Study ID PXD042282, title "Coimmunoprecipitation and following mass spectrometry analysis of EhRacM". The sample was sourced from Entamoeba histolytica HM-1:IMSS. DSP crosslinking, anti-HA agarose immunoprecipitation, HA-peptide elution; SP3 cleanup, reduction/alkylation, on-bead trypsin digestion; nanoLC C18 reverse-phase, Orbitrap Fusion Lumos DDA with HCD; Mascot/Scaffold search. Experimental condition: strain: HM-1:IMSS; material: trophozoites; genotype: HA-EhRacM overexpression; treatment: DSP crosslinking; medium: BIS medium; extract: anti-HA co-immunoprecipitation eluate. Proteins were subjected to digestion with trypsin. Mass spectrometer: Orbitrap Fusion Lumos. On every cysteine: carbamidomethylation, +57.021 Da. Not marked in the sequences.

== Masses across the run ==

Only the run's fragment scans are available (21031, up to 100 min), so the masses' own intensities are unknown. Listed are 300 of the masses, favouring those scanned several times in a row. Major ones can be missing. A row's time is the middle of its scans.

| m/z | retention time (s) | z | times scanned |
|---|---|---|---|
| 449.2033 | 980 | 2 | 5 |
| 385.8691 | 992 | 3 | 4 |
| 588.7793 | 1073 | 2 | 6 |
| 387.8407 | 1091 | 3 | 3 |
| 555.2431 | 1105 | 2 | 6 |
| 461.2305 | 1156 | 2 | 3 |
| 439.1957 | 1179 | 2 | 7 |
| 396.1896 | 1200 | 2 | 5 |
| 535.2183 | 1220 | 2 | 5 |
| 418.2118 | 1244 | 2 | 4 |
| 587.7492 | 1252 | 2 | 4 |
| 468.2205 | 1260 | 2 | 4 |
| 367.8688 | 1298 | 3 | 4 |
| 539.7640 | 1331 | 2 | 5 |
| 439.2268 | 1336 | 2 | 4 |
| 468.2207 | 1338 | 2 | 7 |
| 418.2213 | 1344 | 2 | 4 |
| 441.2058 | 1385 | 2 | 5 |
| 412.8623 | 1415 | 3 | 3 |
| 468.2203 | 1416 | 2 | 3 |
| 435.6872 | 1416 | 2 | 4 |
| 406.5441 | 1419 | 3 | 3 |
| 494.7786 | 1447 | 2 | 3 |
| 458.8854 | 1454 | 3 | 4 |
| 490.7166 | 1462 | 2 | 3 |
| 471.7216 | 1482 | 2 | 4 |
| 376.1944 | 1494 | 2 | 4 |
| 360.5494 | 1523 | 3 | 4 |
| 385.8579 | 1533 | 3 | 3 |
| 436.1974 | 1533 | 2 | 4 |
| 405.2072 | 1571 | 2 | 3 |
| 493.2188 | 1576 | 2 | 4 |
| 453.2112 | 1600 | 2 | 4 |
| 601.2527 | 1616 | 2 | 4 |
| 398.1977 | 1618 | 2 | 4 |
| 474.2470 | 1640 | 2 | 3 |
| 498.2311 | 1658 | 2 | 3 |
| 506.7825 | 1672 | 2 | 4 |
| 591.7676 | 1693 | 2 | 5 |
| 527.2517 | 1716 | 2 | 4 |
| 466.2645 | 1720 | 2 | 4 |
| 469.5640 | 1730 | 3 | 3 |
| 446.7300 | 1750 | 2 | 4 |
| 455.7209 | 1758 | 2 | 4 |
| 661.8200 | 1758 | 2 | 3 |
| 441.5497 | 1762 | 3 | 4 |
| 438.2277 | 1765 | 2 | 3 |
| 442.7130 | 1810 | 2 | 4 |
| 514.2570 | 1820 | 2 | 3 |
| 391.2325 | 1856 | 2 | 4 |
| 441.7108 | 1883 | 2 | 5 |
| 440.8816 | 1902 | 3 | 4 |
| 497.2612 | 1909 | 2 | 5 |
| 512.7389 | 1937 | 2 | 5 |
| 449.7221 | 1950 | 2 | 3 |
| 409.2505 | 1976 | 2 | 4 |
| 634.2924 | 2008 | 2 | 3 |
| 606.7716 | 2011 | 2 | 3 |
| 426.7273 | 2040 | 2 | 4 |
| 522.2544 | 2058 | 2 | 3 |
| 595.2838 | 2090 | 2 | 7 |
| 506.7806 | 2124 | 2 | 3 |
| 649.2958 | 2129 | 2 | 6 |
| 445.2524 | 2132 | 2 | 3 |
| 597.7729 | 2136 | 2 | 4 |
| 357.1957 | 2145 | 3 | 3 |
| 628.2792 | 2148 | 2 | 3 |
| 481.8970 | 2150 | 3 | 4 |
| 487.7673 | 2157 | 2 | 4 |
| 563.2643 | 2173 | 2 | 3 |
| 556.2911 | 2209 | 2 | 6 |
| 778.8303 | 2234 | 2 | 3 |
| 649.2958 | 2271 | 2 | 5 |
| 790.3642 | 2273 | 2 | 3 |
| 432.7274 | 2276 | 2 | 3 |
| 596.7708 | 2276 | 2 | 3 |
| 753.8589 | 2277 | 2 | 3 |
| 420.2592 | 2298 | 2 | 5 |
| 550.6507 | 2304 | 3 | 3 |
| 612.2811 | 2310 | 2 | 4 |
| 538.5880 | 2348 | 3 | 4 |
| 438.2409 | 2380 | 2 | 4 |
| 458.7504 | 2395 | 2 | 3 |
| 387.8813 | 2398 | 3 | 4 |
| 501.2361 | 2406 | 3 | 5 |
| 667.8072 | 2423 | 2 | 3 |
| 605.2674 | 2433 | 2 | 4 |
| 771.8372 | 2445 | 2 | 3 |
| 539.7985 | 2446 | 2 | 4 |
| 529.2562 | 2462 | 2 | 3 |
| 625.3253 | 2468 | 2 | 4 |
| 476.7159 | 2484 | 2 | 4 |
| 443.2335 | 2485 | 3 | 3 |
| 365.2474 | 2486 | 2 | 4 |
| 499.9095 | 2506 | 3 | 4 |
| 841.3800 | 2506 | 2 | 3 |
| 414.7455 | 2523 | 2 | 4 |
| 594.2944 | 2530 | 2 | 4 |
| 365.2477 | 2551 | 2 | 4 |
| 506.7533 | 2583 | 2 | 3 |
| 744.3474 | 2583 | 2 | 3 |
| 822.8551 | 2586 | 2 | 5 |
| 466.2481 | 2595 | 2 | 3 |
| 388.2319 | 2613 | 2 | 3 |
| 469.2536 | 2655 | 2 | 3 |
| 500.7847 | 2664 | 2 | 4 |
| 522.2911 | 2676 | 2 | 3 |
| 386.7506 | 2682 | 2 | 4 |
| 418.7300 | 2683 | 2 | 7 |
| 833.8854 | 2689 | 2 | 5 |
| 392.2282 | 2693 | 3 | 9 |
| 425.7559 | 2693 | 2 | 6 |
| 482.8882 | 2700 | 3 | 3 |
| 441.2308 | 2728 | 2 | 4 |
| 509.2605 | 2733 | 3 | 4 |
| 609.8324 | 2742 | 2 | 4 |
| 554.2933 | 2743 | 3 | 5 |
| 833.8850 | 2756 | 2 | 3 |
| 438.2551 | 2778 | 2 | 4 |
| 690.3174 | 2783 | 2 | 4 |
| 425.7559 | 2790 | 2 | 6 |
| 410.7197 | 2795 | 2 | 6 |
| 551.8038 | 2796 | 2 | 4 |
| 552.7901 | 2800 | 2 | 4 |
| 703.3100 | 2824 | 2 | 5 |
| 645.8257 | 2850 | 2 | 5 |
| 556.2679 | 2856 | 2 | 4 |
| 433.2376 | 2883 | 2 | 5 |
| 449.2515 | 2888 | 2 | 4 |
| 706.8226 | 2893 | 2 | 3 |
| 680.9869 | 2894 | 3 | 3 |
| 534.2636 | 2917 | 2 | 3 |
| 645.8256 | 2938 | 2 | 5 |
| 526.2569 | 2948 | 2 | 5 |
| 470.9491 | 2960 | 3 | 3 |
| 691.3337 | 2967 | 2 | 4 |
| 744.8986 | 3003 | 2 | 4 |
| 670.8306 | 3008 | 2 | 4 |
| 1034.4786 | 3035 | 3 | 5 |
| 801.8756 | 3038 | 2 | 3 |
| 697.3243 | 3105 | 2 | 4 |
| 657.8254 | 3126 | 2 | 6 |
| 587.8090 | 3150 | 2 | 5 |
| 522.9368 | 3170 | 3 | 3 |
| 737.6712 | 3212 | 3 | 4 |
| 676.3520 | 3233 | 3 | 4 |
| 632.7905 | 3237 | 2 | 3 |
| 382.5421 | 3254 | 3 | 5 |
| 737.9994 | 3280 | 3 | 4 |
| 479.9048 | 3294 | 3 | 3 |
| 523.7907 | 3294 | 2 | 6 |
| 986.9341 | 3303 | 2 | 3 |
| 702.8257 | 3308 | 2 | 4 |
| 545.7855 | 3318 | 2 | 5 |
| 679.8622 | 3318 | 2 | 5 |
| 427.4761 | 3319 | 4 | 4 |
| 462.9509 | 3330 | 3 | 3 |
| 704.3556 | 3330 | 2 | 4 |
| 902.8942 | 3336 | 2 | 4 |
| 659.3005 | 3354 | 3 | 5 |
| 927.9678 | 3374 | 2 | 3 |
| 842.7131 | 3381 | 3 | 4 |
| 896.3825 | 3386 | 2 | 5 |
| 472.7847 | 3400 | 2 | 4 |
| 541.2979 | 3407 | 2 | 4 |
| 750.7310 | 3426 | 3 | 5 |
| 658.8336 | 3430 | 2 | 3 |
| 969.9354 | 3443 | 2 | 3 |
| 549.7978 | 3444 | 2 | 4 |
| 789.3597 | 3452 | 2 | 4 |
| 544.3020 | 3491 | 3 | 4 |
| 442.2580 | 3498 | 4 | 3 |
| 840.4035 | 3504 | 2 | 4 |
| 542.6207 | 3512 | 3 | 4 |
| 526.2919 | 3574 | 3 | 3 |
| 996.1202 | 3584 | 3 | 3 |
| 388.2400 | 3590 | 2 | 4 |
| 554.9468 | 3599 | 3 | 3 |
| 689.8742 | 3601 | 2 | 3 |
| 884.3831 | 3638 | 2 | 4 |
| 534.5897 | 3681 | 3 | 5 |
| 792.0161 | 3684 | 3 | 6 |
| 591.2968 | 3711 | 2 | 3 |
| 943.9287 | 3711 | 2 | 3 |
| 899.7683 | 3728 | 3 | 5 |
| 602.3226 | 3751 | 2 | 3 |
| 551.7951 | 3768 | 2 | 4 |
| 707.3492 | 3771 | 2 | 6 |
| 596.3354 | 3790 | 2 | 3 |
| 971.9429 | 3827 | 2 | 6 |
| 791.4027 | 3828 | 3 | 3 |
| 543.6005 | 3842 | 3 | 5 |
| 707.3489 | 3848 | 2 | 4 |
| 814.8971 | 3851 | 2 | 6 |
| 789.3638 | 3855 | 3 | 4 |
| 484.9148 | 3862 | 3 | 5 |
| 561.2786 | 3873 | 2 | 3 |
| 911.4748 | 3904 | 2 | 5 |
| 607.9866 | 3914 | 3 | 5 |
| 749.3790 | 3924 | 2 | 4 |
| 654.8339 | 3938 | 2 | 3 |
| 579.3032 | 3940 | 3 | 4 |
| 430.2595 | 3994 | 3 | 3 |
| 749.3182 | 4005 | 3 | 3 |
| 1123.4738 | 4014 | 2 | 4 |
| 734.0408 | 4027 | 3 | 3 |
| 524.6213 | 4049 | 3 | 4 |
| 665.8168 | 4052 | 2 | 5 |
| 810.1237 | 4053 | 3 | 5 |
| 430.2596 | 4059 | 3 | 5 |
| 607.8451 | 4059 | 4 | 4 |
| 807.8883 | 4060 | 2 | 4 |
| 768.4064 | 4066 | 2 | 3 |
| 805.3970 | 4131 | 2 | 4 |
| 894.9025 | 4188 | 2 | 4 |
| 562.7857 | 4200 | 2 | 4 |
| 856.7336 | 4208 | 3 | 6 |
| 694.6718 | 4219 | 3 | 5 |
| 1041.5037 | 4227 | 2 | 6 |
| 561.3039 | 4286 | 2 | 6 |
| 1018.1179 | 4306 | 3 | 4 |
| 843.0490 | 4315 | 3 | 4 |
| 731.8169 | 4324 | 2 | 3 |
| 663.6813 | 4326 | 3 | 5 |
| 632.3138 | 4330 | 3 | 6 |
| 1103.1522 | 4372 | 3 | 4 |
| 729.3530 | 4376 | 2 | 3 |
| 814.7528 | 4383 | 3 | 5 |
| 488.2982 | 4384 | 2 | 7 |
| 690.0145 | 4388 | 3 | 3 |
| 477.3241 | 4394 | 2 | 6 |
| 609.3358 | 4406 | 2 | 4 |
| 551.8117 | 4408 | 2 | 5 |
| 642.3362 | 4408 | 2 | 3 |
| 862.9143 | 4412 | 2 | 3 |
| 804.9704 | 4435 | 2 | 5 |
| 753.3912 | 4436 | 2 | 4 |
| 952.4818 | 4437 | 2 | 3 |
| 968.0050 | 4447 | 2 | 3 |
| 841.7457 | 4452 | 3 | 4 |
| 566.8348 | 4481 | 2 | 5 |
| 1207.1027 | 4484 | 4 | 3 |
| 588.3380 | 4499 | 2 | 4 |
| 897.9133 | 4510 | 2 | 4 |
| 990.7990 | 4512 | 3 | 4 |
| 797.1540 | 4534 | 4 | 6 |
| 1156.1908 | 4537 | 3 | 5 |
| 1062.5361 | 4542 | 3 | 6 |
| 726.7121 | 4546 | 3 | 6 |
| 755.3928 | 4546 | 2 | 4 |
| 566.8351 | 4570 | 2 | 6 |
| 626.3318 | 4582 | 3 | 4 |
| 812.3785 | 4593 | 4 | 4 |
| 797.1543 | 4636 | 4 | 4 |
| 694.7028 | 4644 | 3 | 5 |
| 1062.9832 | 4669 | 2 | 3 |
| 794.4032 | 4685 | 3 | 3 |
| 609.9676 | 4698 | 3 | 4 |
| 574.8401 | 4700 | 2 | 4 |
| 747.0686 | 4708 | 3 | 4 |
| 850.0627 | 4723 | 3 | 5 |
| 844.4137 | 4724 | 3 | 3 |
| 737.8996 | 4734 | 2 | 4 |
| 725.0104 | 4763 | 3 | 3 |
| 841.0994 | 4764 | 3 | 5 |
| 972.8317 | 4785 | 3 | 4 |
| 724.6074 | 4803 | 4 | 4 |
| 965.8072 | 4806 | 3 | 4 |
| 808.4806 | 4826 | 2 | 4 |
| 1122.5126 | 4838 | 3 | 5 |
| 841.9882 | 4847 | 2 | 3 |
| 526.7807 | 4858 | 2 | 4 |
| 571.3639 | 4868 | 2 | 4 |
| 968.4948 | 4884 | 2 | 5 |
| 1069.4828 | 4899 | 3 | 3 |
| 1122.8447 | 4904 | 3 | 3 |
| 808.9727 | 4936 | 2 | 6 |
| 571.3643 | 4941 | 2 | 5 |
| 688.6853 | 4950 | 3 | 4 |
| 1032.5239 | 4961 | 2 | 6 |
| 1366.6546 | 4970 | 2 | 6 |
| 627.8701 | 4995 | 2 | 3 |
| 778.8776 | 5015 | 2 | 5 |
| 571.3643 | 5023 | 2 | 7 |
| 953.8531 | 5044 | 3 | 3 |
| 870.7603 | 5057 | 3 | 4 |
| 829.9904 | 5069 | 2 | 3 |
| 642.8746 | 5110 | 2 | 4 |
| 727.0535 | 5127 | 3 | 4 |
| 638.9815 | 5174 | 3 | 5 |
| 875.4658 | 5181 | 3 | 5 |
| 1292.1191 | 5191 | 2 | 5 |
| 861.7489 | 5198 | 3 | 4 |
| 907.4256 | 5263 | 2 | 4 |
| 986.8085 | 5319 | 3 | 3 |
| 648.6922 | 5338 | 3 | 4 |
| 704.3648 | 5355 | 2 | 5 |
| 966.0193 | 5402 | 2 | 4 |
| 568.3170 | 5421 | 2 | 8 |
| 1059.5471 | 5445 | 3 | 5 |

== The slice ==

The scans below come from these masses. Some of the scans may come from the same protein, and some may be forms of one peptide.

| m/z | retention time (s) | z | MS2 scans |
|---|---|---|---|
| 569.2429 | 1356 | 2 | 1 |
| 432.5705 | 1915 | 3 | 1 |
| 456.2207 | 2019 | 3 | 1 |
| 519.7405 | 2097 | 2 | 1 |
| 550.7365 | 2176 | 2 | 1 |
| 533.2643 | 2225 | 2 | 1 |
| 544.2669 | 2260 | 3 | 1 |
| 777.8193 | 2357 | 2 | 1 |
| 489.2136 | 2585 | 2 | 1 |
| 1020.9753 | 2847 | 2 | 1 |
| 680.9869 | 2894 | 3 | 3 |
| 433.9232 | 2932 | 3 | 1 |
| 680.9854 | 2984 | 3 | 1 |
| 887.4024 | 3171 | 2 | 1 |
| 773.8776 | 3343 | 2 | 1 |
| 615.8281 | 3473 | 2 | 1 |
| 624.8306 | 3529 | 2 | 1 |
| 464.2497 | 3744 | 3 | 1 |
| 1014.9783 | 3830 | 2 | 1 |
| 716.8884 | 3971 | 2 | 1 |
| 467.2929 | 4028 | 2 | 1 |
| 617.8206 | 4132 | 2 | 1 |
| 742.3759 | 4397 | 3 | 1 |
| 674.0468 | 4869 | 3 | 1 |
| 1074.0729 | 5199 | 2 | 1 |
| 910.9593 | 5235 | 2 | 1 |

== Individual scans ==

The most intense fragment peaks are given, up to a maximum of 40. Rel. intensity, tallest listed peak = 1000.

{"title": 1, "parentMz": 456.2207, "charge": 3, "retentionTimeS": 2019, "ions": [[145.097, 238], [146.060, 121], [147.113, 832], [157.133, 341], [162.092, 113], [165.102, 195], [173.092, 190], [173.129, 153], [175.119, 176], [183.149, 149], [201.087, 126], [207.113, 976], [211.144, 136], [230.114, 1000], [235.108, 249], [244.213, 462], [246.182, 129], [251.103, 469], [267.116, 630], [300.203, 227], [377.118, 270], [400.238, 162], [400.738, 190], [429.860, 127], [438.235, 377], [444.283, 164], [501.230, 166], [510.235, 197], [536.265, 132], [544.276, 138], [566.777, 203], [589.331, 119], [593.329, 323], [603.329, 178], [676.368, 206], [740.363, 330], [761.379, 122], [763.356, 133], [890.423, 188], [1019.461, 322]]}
What it could be:
* YAIEEEEREAK, probability 99%
Source protein: LIM zinc finger domain containing protein (EHI_001070, C4M1I7)
Marked peaks: 147.11: y1, 207.11: a2, 235.11: b2, 501.23: y8-H2O^2, 510.24: y8^2, 566.78: y9^2, 761.38: y6, 890.42: y7, 1019.46: y8

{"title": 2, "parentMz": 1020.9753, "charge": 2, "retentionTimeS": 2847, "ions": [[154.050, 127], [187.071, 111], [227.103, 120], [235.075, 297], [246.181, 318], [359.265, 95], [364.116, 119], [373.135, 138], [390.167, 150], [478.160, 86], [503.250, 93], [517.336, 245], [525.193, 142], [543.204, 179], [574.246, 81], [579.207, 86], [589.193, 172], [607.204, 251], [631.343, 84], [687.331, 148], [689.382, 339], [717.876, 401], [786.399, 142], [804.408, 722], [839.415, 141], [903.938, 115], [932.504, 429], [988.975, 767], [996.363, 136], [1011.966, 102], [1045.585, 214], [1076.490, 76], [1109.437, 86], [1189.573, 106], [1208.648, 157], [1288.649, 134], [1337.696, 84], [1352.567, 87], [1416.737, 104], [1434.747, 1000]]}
What it could be:
* EENIFHEHTSEVERER, probability 60%
* anything else, probability 40%
Source protein: DNA-directed DNA polymerase (EHI_196700, C4MAM5), if the peptide is right
Marked peaks: 373.14: b3, 503.25: y8^2, 1011.97: parent-H2O^2

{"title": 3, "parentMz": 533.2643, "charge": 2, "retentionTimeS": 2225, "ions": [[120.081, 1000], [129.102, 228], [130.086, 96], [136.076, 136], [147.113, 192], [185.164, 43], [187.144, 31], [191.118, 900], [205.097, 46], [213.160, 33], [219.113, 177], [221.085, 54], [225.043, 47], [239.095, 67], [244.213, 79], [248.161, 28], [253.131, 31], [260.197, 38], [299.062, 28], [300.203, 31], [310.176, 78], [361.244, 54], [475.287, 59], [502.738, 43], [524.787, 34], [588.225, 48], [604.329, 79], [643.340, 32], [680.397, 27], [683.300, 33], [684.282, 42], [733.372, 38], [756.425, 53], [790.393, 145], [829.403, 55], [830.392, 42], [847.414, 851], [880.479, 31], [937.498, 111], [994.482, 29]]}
What it could be:
* AFGGEENTLK, probability 99%
Source protein: Alkyl sulfatase, putative (EHI_086530, C4M8Z0)
Marked peaks: 120.08: imm F, 129.10: y1-H2O, 130.09: y1-NH3, 147.11: y1, 191.12: a2, 205.10: internal FG, 219.11: b2, 260.20: y2, 361.24: y3, 475.29: y4, 604.33: y5, 733.37: y6, 790.39: y7, 829.40: y8-H2O, 830.39: y8-NH3, 847.41: y8, 994.48: y9
Probable second peptide in the scan: KGAEGISIYK/2 at m/z 533.30, with 310.18: y2, 643.34: b7, 680.40: y6, 756.43: b8, 880.48: y8, 937.50: y9

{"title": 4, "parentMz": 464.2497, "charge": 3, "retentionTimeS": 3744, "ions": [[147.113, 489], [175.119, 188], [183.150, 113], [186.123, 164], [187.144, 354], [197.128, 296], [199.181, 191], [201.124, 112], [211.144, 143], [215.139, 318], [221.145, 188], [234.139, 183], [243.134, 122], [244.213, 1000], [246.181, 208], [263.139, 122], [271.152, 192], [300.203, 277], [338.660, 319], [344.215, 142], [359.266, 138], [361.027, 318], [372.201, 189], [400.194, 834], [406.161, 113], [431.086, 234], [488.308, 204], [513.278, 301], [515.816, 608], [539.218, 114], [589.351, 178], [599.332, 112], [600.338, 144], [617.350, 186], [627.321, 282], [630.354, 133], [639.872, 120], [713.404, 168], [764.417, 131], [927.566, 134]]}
What it could be:
* RNELNFEELVK, probability 99%
Source protein: Alkyl sulfatase, putative (EHI_086530, C4M8Z0)
Marked peaks: 147.11: y1, 246.18: y2, 271.15: b2, 359.27: y3, 372.20: a3, 400.19: b3, 406.16: internal FEE, 488.31: y4, 513.28: b4, 617.35: y5, 627.32: b5, 764.42: y6

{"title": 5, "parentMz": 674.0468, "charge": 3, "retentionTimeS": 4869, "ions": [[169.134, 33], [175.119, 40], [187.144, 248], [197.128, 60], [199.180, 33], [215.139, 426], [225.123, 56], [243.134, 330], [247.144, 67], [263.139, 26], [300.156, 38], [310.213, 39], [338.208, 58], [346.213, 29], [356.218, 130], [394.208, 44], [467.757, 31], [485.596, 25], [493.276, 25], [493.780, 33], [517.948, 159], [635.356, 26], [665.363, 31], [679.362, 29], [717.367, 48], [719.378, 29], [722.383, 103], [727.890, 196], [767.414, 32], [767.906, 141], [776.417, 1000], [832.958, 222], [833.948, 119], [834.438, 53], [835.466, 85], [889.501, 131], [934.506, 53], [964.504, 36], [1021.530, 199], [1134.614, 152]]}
What it could be:
* ELILPPLEELRPFPSNR, probability 99%
Source protein: Ribosome biogenesis protein BOP1 homolog (EHI_163740, C4M3V4)
Marked peaks: 175.12: y1, 215.14: a2, 225.12: b2-H2O, 243.13: b2, 338.21: b3-H2O, 356.22: b3, 493.78: y8^2, 679.36: y11^2, 717.37: y6, 719.38: y12-NH3^2, 727.89: y12^2, 767.41: y13-H2O^2, 767.91: y13-NH3^2, 776.42: y13^2, 832.96: y14^2, 889.50: y15^2

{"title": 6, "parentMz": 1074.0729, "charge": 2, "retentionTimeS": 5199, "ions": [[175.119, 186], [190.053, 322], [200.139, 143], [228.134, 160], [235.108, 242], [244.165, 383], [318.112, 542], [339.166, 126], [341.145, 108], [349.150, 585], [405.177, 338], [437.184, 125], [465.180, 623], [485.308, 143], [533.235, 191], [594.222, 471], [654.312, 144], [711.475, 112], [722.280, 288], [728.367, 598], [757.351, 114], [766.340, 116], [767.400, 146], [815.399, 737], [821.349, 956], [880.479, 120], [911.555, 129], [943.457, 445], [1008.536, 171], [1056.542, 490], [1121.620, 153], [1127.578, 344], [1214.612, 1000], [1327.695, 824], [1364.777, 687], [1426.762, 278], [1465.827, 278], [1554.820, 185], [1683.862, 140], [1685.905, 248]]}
What it could be:
* YANLGYTPNEIAELIQLPK, probability 99%
Source protein: Alkyl sulfatase, putative (EHI_086530, C4M8Z0)
Marked peaks: 235.11: b2, 244.17: y2, 341.15: internal PNE, 349.15: b3, 485.31: y4, 654.31: internal PNEIAE, 711.48: y6, 766.34: b7-NH3, 911.56: y8, 1364.78: y12, 1465.83: y13, 1685.91: y15

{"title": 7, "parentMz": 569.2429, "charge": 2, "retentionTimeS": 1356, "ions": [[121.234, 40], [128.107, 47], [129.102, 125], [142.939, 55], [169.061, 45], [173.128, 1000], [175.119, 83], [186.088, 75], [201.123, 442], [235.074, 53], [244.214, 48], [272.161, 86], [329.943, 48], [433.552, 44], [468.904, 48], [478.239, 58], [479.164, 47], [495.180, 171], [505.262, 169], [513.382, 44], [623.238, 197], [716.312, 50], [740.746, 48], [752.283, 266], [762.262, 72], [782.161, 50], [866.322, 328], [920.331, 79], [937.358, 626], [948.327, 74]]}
What it could be:
* SLANEQCCR, probability 99%
Source protein: Alkyl sulfatase, putative (EHI_086530, C4M8Z0)
Marked peaks: 173.13: a2, 175.12: y1, 186.09: internal AN, 201.12: b2, 272.16: b3, 495.18: y3, 623.24: y4, 752.28: y5, 866.32: y6, 920.33: y7-NH3, 937.36: y7

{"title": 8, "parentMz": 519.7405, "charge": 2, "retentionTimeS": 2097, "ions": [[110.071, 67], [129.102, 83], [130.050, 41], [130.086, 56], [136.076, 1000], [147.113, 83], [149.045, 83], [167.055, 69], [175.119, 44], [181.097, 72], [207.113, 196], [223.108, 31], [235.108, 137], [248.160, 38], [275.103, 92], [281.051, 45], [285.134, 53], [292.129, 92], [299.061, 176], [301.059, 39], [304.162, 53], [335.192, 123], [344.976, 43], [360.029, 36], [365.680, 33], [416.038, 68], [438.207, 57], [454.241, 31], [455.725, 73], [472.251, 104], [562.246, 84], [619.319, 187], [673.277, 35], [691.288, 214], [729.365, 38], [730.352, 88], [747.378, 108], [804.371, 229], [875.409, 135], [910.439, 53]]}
Relative to scan 1, the neutral mass is about 328.17 Da lighter. Shared peaks include that scan's b2. Shifted by that mass: scan 1's y7 to 562.25 (y4 here), y8 to 691.29 (y5 here).
What it could be:
* YAIEEEER, probability 99%
Source protein: LIM zinc finger domain containing protein (EHI_001070, C4M1I7)
Marked peaks: 136.08: imm Y, 175.12: y1, 207.11: a2, 235.11: b2, 304.16: y2, 438.21: y7^2, 562.25: y4, 673.28: y5-H2O, 691.29: y5, 804.37: y6, 875.41: y7

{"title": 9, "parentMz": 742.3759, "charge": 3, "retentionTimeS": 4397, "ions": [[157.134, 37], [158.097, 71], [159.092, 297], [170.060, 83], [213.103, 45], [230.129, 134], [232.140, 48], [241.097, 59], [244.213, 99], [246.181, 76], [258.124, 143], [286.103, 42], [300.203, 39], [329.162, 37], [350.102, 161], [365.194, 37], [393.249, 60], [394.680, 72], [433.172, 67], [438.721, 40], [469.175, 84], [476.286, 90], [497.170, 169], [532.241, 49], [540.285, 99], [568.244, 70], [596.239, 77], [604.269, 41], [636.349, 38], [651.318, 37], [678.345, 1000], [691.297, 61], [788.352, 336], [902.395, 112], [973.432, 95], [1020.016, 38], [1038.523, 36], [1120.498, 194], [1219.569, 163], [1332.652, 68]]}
What it could be:
* WAATVLNHLVFANPSNEEGR, probability 99%
Source protein: Alkyl sulfatase, putative (EHI_086530, C4M8Z0)
Marked peaks: 159.09: imm W, 230.13: a2, 232.14: y2, 258.12: b2, 329.16: b3, 365.19: internal LNH, 394.68: y7^2, 438.72: b8-NH3^2, 604.27: y5, 691.30: y6, 788.35: y7, 902.40: y8, 973.43: y9, 1020.02: y19^2, 1120.50: y10, 1219.57: y11, 1332.65: y12

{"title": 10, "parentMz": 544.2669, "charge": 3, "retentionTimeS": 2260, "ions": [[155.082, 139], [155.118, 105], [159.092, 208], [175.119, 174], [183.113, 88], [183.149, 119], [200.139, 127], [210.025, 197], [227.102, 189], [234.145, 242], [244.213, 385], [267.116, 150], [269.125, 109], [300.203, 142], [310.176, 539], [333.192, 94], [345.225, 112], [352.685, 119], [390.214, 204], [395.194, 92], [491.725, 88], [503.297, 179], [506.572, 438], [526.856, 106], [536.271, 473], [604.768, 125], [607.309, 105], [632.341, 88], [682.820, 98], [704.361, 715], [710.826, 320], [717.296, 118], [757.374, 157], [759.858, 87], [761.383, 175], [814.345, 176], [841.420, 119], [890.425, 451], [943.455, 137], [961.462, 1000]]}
What it could be:
* LPGNSASYHPAPEYK, probability 90%
Source protein: Ribosome biogenesis protein BOP1 homolog (EHI_163740, C4M3V4)
Marked peaks: 183.15: a2, 269.13: internal PGN, 310.18: y2, 352.69: y6^2, 395.19: internal PAPE, 506.57: y14^3, 536.27: y4, 607.31: y5, 704.36: y6, 710.83: y13^2, 841.42: y7

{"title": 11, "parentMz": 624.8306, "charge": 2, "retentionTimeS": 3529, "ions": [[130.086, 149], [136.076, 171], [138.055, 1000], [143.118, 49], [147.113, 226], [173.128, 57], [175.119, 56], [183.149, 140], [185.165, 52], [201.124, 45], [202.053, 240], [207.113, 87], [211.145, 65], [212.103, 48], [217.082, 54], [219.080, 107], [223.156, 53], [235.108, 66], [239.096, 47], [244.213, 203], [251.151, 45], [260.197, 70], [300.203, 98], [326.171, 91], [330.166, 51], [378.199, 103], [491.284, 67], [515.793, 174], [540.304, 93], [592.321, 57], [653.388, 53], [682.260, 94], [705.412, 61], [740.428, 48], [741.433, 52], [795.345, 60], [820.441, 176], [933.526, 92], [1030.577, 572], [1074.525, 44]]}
What it could be:
* AM[Oxidation]PLDTLISSGK, probability 99%
Source protein: Alkyl sulfatase, putative (EHI_086530, C4M8Z0)
Marked peaks: 130.09: y1-NH3, 147.11: y1, 219.08: b2, 326.17: internal PLD, 330.17: internal LDT, 378.20: y4, 491.28: y5, 515.79: y10^2, 540.30: internal PLDTL, 653.39: internal PLDTLI, 705.41: y7, 820.44: y8, 933.53: y9, 1030.58: y10

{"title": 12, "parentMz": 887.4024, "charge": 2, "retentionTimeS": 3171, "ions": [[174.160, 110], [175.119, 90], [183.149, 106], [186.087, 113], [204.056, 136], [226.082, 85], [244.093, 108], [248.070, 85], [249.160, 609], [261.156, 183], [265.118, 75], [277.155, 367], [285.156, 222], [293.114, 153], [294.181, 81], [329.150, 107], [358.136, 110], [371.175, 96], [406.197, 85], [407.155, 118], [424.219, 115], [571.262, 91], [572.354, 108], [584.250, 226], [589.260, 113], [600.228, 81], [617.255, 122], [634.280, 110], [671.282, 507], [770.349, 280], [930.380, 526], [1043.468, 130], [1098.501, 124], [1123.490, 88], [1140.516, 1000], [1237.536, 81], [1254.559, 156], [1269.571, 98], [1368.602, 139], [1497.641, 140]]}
What it could be:
* IYENNPICVSCYNK, probability 99%
Source protein: LIM zinc finger domain containing protein (EHI_001070, C4M1I7)
Marked peaks: 226.08: internal EN-H2O, 244.09: internal EN, 248.07: internal SC, 249.16: a2, 261.16: y2, 265.12: internal YE-CO, 277.16: b2, 293.11: internal YE, 358.14: internal ENN, 371.18: internal PIC, 406.20: b3, 407.16: internal YEN, 424.22: y3, 584.25: y4, 617.26: b5-NH3, 634.28: b5, 671.28: y5, 770.35: y6, 930.38: y7, 1043.47: y8, 1123.49: y9-NH3, 1140.52: y9, 1237.54: y10-NH3, 1254.56: y10, 1368.60: y11, 1497.64: y12

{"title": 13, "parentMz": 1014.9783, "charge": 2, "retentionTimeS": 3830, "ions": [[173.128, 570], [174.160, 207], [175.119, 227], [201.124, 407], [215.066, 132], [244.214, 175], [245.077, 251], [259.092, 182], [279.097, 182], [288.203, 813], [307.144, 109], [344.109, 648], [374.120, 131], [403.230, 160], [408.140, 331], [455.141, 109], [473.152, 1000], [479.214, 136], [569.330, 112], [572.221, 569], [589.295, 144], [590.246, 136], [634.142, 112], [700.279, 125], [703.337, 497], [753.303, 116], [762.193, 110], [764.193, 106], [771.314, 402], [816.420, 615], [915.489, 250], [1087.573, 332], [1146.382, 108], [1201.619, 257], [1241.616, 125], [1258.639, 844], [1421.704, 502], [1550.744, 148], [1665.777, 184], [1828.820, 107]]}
What it could be:
* TVYDEYGNATVLNADDIR, probability 99%
Source protein: Ribosome biogenesis protein BOP1 homolog (EHI_163740, C4M3V4)
Marked peaks: 173.13: a2, 175.12: y1, 201.12: b2, 245.08: internal DE, 279.10: internal YD, 288.20: y2, 403.23: y3, 408.14: internal YDE, 479.21: b4, 589.30: y5, 590.25: b5-H2O, 703.34: y6, 753.30: b6-H2O, 771.31: b6, 816.42: y7, 915.49: y8, 1087.57: y10, 1201.62: y11, 1241.62: y12-NH3, 1258.64: y12, 1421.70: y13, 1550.74: y14, 1665.78: y15, 1828.82: y16

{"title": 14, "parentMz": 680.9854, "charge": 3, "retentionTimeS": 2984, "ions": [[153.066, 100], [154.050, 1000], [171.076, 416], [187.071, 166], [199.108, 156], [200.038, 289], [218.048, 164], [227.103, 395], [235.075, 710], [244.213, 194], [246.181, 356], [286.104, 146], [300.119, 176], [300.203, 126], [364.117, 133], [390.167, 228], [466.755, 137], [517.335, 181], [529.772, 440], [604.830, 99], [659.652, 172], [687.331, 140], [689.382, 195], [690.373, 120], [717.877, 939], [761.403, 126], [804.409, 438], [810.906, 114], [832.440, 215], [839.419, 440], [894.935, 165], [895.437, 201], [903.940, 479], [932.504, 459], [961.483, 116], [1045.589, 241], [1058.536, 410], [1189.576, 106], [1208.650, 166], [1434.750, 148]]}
What it could be:
* EENIFHEHTSEVERER, probability 50%
* anything else, probability 50%
Source protein: DNA-directed DNA polymerase (EHI_196700, C4MAM5), if the peptide is right
Marked peaks: nothing assigned

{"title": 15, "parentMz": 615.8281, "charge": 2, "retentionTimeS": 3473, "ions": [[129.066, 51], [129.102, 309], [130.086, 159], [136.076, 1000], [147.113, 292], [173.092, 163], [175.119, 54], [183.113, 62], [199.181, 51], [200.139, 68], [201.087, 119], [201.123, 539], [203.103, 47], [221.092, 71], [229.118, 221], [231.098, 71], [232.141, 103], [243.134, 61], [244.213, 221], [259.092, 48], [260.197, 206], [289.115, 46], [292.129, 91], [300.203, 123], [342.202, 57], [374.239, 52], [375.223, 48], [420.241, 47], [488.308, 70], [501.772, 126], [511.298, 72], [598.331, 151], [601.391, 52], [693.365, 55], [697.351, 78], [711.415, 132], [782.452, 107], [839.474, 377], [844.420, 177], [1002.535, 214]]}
What it could be:
* DLYGALSHNIK, probability 99%
Source protein: Alkyl sulfatase, putative (EHI_086530, C4M8Z0)
Marked peaks: 129.07: internal GA, 129.10: y1-H2O, 130.09: y1-NH3, 136.08: imm Y, 147.11: y1, 201.12: a2, 221.09: internal YG, 229.12: b2, 260.20: y2, 292.13: internal YGA, 374.24: y3, 420.24: y8^2, 501.77: y9^2, 511.30: y4, 598.33: y5, 711.42: y6, 782.45: y7, 839.47: y8, 1002.54: y9

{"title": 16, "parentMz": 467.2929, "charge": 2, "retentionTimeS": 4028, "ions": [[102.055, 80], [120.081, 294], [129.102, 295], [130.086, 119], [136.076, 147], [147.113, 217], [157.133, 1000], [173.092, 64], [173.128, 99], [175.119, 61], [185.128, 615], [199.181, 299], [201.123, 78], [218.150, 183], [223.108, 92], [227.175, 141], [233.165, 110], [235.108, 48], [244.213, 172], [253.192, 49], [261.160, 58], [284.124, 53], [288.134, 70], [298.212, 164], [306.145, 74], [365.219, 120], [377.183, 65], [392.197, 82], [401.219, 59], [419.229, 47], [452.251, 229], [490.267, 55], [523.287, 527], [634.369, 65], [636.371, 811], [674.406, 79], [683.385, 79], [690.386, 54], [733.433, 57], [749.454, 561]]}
What it could be:
* ALILASFAK, probability 99%
Source protein: Alkyl sulfatase, putative (EHI_086530, C4M8Z0)
Marked peaks: 120.08: imm F, 129.10: y1-H2O, 130.09: y1-NH3, 147.11: y1, 157.13: a2, 185.13: b2, 199.18: internal LI-CO, 201.12: y2-NH3, 218.15: y2, 227.18: internal LI, 235.11: internal SF, 288.13: internal ASF-H2O, 298.21: b3, 306.15: internal ASF, 365.22: y3, 377.18: internal ASFA, 419.23: internal LASF, 452.25: y4, 523.29: y5, 636.37: y6, 749.45: y7

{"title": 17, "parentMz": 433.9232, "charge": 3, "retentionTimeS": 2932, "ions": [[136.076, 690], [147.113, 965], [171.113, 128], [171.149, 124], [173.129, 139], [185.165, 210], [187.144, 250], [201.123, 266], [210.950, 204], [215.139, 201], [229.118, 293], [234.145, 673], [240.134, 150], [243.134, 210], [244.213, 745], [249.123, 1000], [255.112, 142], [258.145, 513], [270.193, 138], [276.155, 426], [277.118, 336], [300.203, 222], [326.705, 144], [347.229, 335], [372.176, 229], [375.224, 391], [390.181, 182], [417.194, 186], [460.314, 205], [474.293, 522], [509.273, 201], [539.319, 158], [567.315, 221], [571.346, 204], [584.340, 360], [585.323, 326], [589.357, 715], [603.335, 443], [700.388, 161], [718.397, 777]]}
What it could be:
* LKVENIEVVEK, probability 99%
Source protein: Alkyl sulfatase, putative (EHI_086530, C4M8Z0)
Marked peaks: 147.11: y1, 258.15: y2-H2O, 276.16: y2, 375.22: y3, 474.29: y4, 567.32: b5-NH3, 584.34: b5, 585.32: y5-H2O, 603.34: y5

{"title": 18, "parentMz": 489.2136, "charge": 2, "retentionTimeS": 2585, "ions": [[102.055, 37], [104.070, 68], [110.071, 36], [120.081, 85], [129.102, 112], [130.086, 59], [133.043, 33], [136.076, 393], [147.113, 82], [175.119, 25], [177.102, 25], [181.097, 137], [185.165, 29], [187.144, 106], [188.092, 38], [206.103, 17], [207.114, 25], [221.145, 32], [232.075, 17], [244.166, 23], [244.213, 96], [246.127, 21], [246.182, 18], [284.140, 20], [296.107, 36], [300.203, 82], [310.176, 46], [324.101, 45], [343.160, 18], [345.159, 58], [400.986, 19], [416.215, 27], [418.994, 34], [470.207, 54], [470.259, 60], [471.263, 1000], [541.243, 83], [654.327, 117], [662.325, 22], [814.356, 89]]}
What it could be:
* YCLACYK, probability 99%
Source protein: LIM zinc finger domain containing protein (EHI_001070, C4M1I7)
Marked peaks: 129.10: y1-H2O, 130.09: y1-NH3, 133.04: imm C(cam), 136.08: imm Y, 147.11: y1, 296.11: a2, 310.18: y2, 324.10: b2, 345.16: internal CLA, 470.21: y3, 541.24: y4, 654.33: y5, 814.36: y6

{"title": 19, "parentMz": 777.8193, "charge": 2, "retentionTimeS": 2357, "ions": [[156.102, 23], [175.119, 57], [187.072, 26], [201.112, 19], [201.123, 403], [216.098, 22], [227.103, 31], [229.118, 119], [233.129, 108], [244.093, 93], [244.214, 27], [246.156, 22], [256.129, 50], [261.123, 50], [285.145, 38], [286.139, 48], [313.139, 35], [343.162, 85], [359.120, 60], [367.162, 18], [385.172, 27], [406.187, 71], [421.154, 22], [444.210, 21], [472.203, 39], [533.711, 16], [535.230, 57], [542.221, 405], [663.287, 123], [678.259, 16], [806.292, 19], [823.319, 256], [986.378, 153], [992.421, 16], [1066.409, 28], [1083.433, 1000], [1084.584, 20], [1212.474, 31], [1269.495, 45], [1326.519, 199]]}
What it could be:
* DIGGEPYCQECAR, probability 99%
Source protein: LIM zinc finger domain containing protein (EHI_001070, C4M1I7)
Marked peaks: 175.12: y1, 187.07: internal GE, 201.12: a2, 227.10: internal EP, 229.12: b2, 233.13: internal PY-CO, 244.09: internal GGE, 246.16: y2, 261.12: internal PY, 286.14: b3, 343.16: b4, 406.19: y3, 421.15: internal PYC, 444.21: a5, 472.20: b5, 533.71: y8-NH3^2, 535.23: y4, 542.22: y8^2, 663.29: y5, 678.26: internal PYCQE, 806.29: y6-NH3, 823.32: y6, 986.38: y7, 1066.41: y8-NH3, 1083.43: y8, 1212.47: y9, 1269.50: y10, 1326.52: y11

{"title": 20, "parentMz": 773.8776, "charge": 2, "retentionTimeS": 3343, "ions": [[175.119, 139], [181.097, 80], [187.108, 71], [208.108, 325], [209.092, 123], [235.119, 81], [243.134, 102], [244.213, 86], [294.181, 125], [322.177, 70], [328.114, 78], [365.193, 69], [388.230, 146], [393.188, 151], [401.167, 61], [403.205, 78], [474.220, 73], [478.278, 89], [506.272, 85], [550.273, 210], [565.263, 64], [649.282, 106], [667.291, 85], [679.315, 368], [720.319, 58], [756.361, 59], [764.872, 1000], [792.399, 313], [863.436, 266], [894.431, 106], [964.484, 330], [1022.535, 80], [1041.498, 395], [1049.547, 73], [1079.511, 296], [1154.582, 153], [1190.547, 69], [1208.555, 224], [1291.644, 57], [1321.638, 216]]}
What it could be:
* QPIEDTAIEFNNR, probability 99%
Source protein: LIM zinc finger domain containing protein (EHI_001070, C4M1I7)
Marked peaks: 175.12: y1, 208.11: b2-H2O, 209.09: b2-NH3, 243.13: internal IE, 322.18: b3-NH3, 403.21: y3, 550.27: y4, 565.26: b5-H2O, 667.29: b6-NH3, 679.32: y5, 764.87: parent-H2O^2, 792.40: y6, 863.44: y7, 964.48: y8, 1079.51: y9, 1190.55: y10-H2O, 1208.56: y10, 1321.64: y11

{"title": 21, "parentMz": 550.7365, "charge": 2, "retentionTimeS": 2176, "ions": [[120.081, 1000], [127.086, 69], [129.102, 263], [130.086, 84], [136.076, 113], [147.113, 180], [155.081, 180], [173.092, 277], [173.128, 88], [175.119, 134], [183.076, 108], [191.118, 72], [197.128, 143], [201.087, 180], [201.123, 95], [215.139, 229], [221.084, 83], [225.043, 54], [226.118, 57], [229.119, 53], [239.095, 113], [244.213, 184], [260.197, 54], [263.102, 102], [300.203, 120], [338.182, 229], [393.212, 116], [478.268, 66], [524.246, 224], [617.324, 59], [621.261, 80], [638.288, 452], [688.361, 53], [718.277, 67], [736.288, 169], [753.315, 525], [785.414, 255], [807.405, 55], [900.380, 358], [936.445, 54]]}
What it could be:
* EAFDNGEYR, probability 99%
Source protein: Alkyl sulfatase, putative (EHI_086530, C4M8Z0)
Marked peaks: 120.08: imm F, 136.08: imm Y, 173.09: a2, 175.12: y1, 183.08: b2-H2O, 201.09: b2, 263.10: internal FD, 338.18: y2, 524.25: y4, 621.26: y5-NH3, 638.29: y5, 736.29: y6-NH3, 753.32: y6, 900.38: y7

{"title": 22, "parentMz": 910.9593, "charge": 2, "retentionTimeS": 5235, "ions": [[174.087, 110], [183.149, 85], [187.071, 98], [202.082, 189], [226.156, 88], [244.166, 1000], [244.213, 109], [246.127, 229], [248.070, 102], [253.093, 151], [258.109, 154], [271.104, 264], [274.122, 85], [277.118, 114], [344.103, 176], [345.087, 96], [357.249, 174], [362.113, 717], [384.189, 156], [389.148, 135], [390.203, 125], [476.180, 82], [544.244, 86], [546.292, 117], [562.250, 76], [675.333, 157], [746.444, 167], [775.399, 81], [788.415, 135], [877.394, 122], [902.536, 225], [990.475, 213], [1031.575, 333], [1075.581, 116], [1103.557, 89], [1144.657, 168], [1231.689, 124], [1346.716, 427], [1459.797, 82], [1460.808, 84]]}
What it could be:
* NSCIDSLEGVFEIIPK, probability 99%
Source protein: Alkyl sulfatase, putative (EHI_086530, C4M8Z0)
Marked peaks: 174.09: a2, 187.07: internal EG, 202.08: b2, 226.16: y2-H2O, 244.17: y2, 246.13: internal CI-CO, 248.07: internal SC, 274.12: internal CI, 277.12: internal FE, 344.10: b3-H2O, 345.09: b3-NH3, 357.25: y3, 362.11: b3, 389.15: internal CID, 390.20: internal FEI, 476.18: internal SCID, 746.44: y6, 902.54: y8, 1031.58: y9, 1144.66: y10, 1231.69: y11, 1346.72: y12, 1459.80: y13, 1460.81: y13 iso1

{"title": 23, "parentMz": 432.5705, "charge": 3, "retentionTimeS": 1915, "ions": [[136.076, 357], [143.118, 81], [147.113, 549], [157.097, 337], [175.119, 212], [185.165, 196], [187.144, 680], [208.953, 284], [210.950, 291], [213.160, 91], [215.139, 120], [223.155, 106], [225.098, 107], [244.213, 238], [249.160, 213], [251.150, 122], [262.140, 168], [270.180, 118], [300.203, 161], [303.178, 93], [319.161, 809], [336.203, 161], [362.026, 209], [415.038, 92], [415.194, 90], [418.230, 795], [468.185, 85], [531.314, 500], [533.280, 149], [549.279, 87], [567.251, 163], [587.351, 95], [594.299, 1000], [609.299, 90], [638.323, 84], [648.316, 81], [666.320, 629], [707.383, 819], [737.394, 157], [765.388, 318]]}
What it could be:
* VVHSGEGVIVGDK, probability 99%
Source protein: LIM zinc finger domain containing protein (EHI_001070, C4M1I7)
Marked peaks: 147.11: y1, 262.14: y2, 270.18: internal GVI, 319.16: y3, 336.20: b3, 418.23: y4, 531.31: y5, 549.28: y11^2, 609.30: b6, 638.32: a7, 648.32: b7-H2O, 666.32: b7, 737.39: a8, 765.39: b8

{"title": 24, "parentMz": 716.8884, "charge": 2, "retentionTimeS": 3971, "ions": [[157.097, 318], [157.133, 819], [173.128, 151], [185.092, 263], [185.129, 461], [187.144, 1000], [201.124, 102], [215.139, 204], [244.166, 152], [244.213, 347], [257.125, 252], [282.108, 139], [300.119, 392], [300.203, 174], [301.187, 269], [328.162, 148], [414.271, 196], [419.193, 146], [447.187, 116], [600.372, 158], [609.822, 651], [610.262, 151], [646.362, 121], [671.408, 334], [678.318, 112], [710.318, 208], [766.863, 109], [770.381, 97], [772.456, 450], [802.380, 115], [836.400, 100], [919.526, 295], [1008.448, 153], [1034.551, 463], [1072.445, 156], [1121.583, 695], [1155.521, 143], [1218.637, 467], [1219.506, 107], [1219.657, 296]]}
What it could be:
* TLPSDFTASVIGPK, probability 99%
Source protein: Alkyl sulfatase, putative (EHI_086530, C4M8Z0)
Marked peaks: 157.10: internal PS-CO, 185.09: internal PS, 187.14: a2, 215.14: b2, 244.17: y2, 282.11: internal PSD-H2O, 300.12: internal PSD, 301.19: y3, 414.27: y4, 447.19: internal PSDF, 600.37: y6, 609.82: y12^2, 671.41: y7, 772.46: y8, 919.53: y9, 1034.55: y10, 1121.58: y11, 1218.64: y12

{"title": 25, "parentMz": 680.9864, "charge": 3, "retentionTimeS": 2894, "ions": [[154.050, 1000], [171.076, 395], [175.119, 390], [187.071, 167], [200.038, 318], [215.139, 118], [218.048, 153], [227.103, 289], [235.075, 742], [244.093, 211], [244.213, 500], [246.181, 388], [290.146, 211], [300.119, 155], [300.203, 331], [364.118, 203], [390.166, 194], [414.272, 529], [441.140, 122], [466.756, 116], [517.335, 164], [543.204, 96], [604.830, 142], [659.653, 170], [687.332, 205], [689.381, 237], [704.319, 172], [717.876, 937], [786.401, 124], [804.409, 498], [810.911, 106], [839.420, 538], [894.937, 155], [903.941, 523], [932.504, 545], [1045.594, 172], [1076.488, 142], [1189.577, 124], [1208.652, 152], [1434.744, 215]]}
What it could be:
* EENIFHEHTSEVERER, probability 55%
* SM[Oxidation]EGGEPEYIKNGDSALVK via the M+1 peak, probability 20%
* anything else, probability 25%
Source protein: DNA-directed DNA polymerase (EHI_196700, C4MAM5), if the peptide is right
Marked peaks for the first candidate: 175.12: y1

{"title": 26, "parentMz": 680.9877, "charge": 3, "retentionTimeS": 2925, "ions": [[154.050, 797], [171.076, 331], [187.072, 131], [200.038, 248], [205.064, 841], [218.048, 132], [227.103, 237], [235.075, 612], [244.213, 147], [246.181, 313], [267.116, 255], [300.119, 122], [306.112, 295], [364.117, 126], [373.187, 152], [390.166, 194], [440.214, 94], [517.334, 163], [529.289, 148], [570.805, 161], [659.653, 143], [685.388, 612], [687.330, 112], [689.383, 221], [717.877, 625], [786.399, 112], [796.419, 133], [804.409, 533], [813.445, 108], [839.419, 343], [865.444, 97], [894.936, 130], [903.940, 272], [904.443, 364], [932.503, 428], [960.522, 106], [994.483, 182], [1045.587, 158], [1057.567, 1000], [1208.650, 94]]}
What it could be:
* EENIFHEHTSEVERER, probability 60%
* SM[Oxidation]EGGEPEYIKNGDSALVK via the M+1 peak, probability 20%
* anything else, probability 20%
Source protein: DNA-directed DNA polymerase (EHI_196700, C4MAM5), if the peptide is right
Marked peaks for the first candidate: 904.44: y7
Probable second peptide in the scan: M[Oxidation]GTPFQPVNEVK/2 at m/z 681.84, with 205.06: b2, 246.18: y2, 306.11: b3, 685.39: y6, 813.45: y7, 1057.57: y9

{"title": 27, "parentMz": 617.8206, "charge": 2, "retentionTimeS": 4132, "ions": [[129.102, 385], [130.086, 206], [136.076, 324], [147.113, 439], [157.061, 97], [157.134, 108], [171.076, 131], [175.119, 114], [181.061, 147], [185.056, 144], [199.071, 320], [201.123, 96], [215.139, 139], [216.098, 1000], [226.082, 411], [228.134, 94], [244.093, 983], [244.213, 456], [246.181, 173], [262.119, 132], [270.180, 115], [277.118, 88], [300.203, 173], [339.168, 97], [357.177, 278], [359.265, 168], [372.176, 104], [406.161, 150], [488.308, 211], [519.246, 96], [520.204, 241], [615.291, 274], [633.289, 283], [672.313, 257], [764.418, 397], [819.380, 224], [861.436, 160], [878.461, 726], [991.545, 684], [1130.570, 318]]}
Relative to scan 4, this peptide measures about 156.10 Da lighter. The peaks in common include that scan's y1, y2, y3, y4 and y6. Shifted by that mass: scan 4's b3 to 244.09 (b2 here), b4 to 357.18 (b3 here).
What it could be:
* NELNFEELVK, probability 99%
Source protein: Alkyl sulfatase, putative (EHI_086530, C4M8Z0)
Marked peaks: 129.10: y1-H2O, 130.09: y1-NH3, 147.11: y1, 216.10: a2, 226.08: b2-H2O, 228.13: internal LN, 244.09: b2, 246.18: y2, 262.12: internal NF, 277.12: internal FE, 339.17: b3-H2O, 357.18: b3, 359.27: y3, 372.18: internal EEL, 406.16: internal FEE, 488.31: y4, 519.25: internal FEEL, 520.20: internal NFEE, 764.42: y6, 861.44: y7-NH3, 878.46: y7, 991.55: y8
Probable second peptide in the scan: GVLFFGPPGCGK/2 at m/z 618.32, with 270.18: b3, 615.29: y6, 672.31: y7, 819.38: y8

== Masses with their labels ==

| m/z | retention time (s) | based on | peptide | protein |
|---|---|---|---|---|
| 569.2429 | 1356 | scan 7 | SLANEQCCR | Alkyl sulfatase, putative (C4M8Z0) |
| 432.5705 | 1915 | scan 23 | VVHSGEGVIVGDK | LIM zinc finger domain containing protein (C4M1I7) |
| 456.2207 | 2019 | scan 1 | YAIEEEEREAK | LIM zinc finger domain containing protein (C4M1I7) |
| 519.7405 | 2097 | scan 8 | YAIEEEER | LIM zinc finger domain containing protein (C4M1I7) |
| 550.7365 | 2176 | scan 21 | EAFDNGEYR | Alkyl sulfatase, putative (C4M8Z0) |
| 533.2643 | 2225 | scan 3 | AFGGEENTLK | Alkyl sulfatase, putative (C4M8Z0) |
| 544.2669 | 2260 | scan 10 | LPGNSASYHPAPEYK | Ribosome biogenesis protein BOP1 homolog (C4M3V4) |
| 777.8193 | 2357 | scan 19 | DIGGEPYCQECAR | LIM zinc finger domain containing protein (C4M1I7) |
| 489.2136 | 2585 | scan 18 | YCLACYK | LIM zinc finger domain containing protein (C4M1I7) |
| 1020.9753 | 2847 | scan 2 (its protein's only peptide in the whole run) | EENIFHEHTSEVERER (uncertain) | DNA-directed DNA polymerase (C4MAM5), if the peptide is right (rests on one peptide) |
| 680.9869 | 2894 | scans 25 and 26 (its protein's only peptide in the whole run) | EENIFHEHTSEVERER (uncertain) | DNA-directed DNA polymerase (C4MAM5), if the peptide is right (rests on one peptide) |
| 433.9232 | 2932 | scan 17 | LKVENIEVVEK | Alkyl sulfatase, putative (C4M8Z0) |
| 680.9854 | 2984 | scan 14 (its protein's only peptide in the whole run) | EENIFHEHTSEVERER (only a guess) | DNA-directed DNA polymerase (C4MAM5), if the peptide is right (rests on one peptide) |
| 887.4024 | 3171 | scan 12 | IYENNPICVSCYNK | LIM zinc finger domain containing protein (C4M1I7) |
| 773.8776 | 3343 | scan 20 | QPIEDTAIEFNNR | LIM zinc finger domain containing protein (C4M1I7) |
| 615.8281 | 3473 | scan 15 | DLYGALSHNIK | Alkyl sulfatase, putative (C4M8Z0) |
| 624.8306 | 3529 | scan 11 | AM[Oxidation]PLDTLISSGK | Alkyl sulfatase, putative (C4M8Z0) |
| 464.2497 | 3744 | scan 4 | RNELNFEELVK | Alkyl sulfatase, putative (C4M8Z0) |
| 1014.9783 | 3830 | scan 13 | TVYDEYGNATVLNADDIR | Ribosome biogenesis protein BOP1 homolog (C4M3V4) |
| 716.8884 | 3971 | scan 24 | TLPSDFTASVIGPK | Alkyl sulfatase, putative (C4M8Z0) |
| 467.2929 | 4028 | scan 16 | ALILASFAK | Alkyl sulfatase, putative (C4M8Z0) |
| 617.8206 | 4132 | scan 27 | NELNFEELVK | Alkyl sulfatase, putative (C4M8Z0) |
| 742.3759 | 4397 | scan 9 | WAATVLNHLVFANPSNEEGR | Alkyl sulfatase, putative (C4M8Z0) |
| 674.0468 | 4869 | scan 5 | ELILPPLEELRPFPSNR | Ribosome biogenesis protein BOP1 homolog (C4M3V4) |
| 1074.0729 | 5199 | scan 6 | YANLGYTPNEIAELIQLPK | Alkyl sulfatase, putative (C4M8Z0) |
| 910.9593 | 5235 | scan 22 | NSCIDSLEGVFEIIPK | Alkyl sulfatase, putative (C4M8Z0) |

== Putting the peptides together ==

- Scans 1, 8, 12, 18, 19, 20 and 23: 7 peptides of LIM zinc finger domain containing protein (EHI_001070, C4M1I7). These scans cover residues 97-109, 132-144, 202-208, 280-292, 315-328 and 335-345 of its 387 residues.
- Scans 3, 4, 6, 7, 9, 11, 15, 16, 17, 21, 22, 24 and 27: 13 peptides of Alkyl sulfatase, putative (EHI_086530, C4M8Z0). These scans cover residues 40-50, 73-88, 356-394, 426-435, 439-467 and 564-609 of its 628 residues.
- Scans 5, 10 and 13: 3 peptides of Ribosome biogenesis protein BOP1 homolog (EHI_163740, C4M3V4). These scans cover residues 74-91, 189-203 and 252-268 of its 605 residues.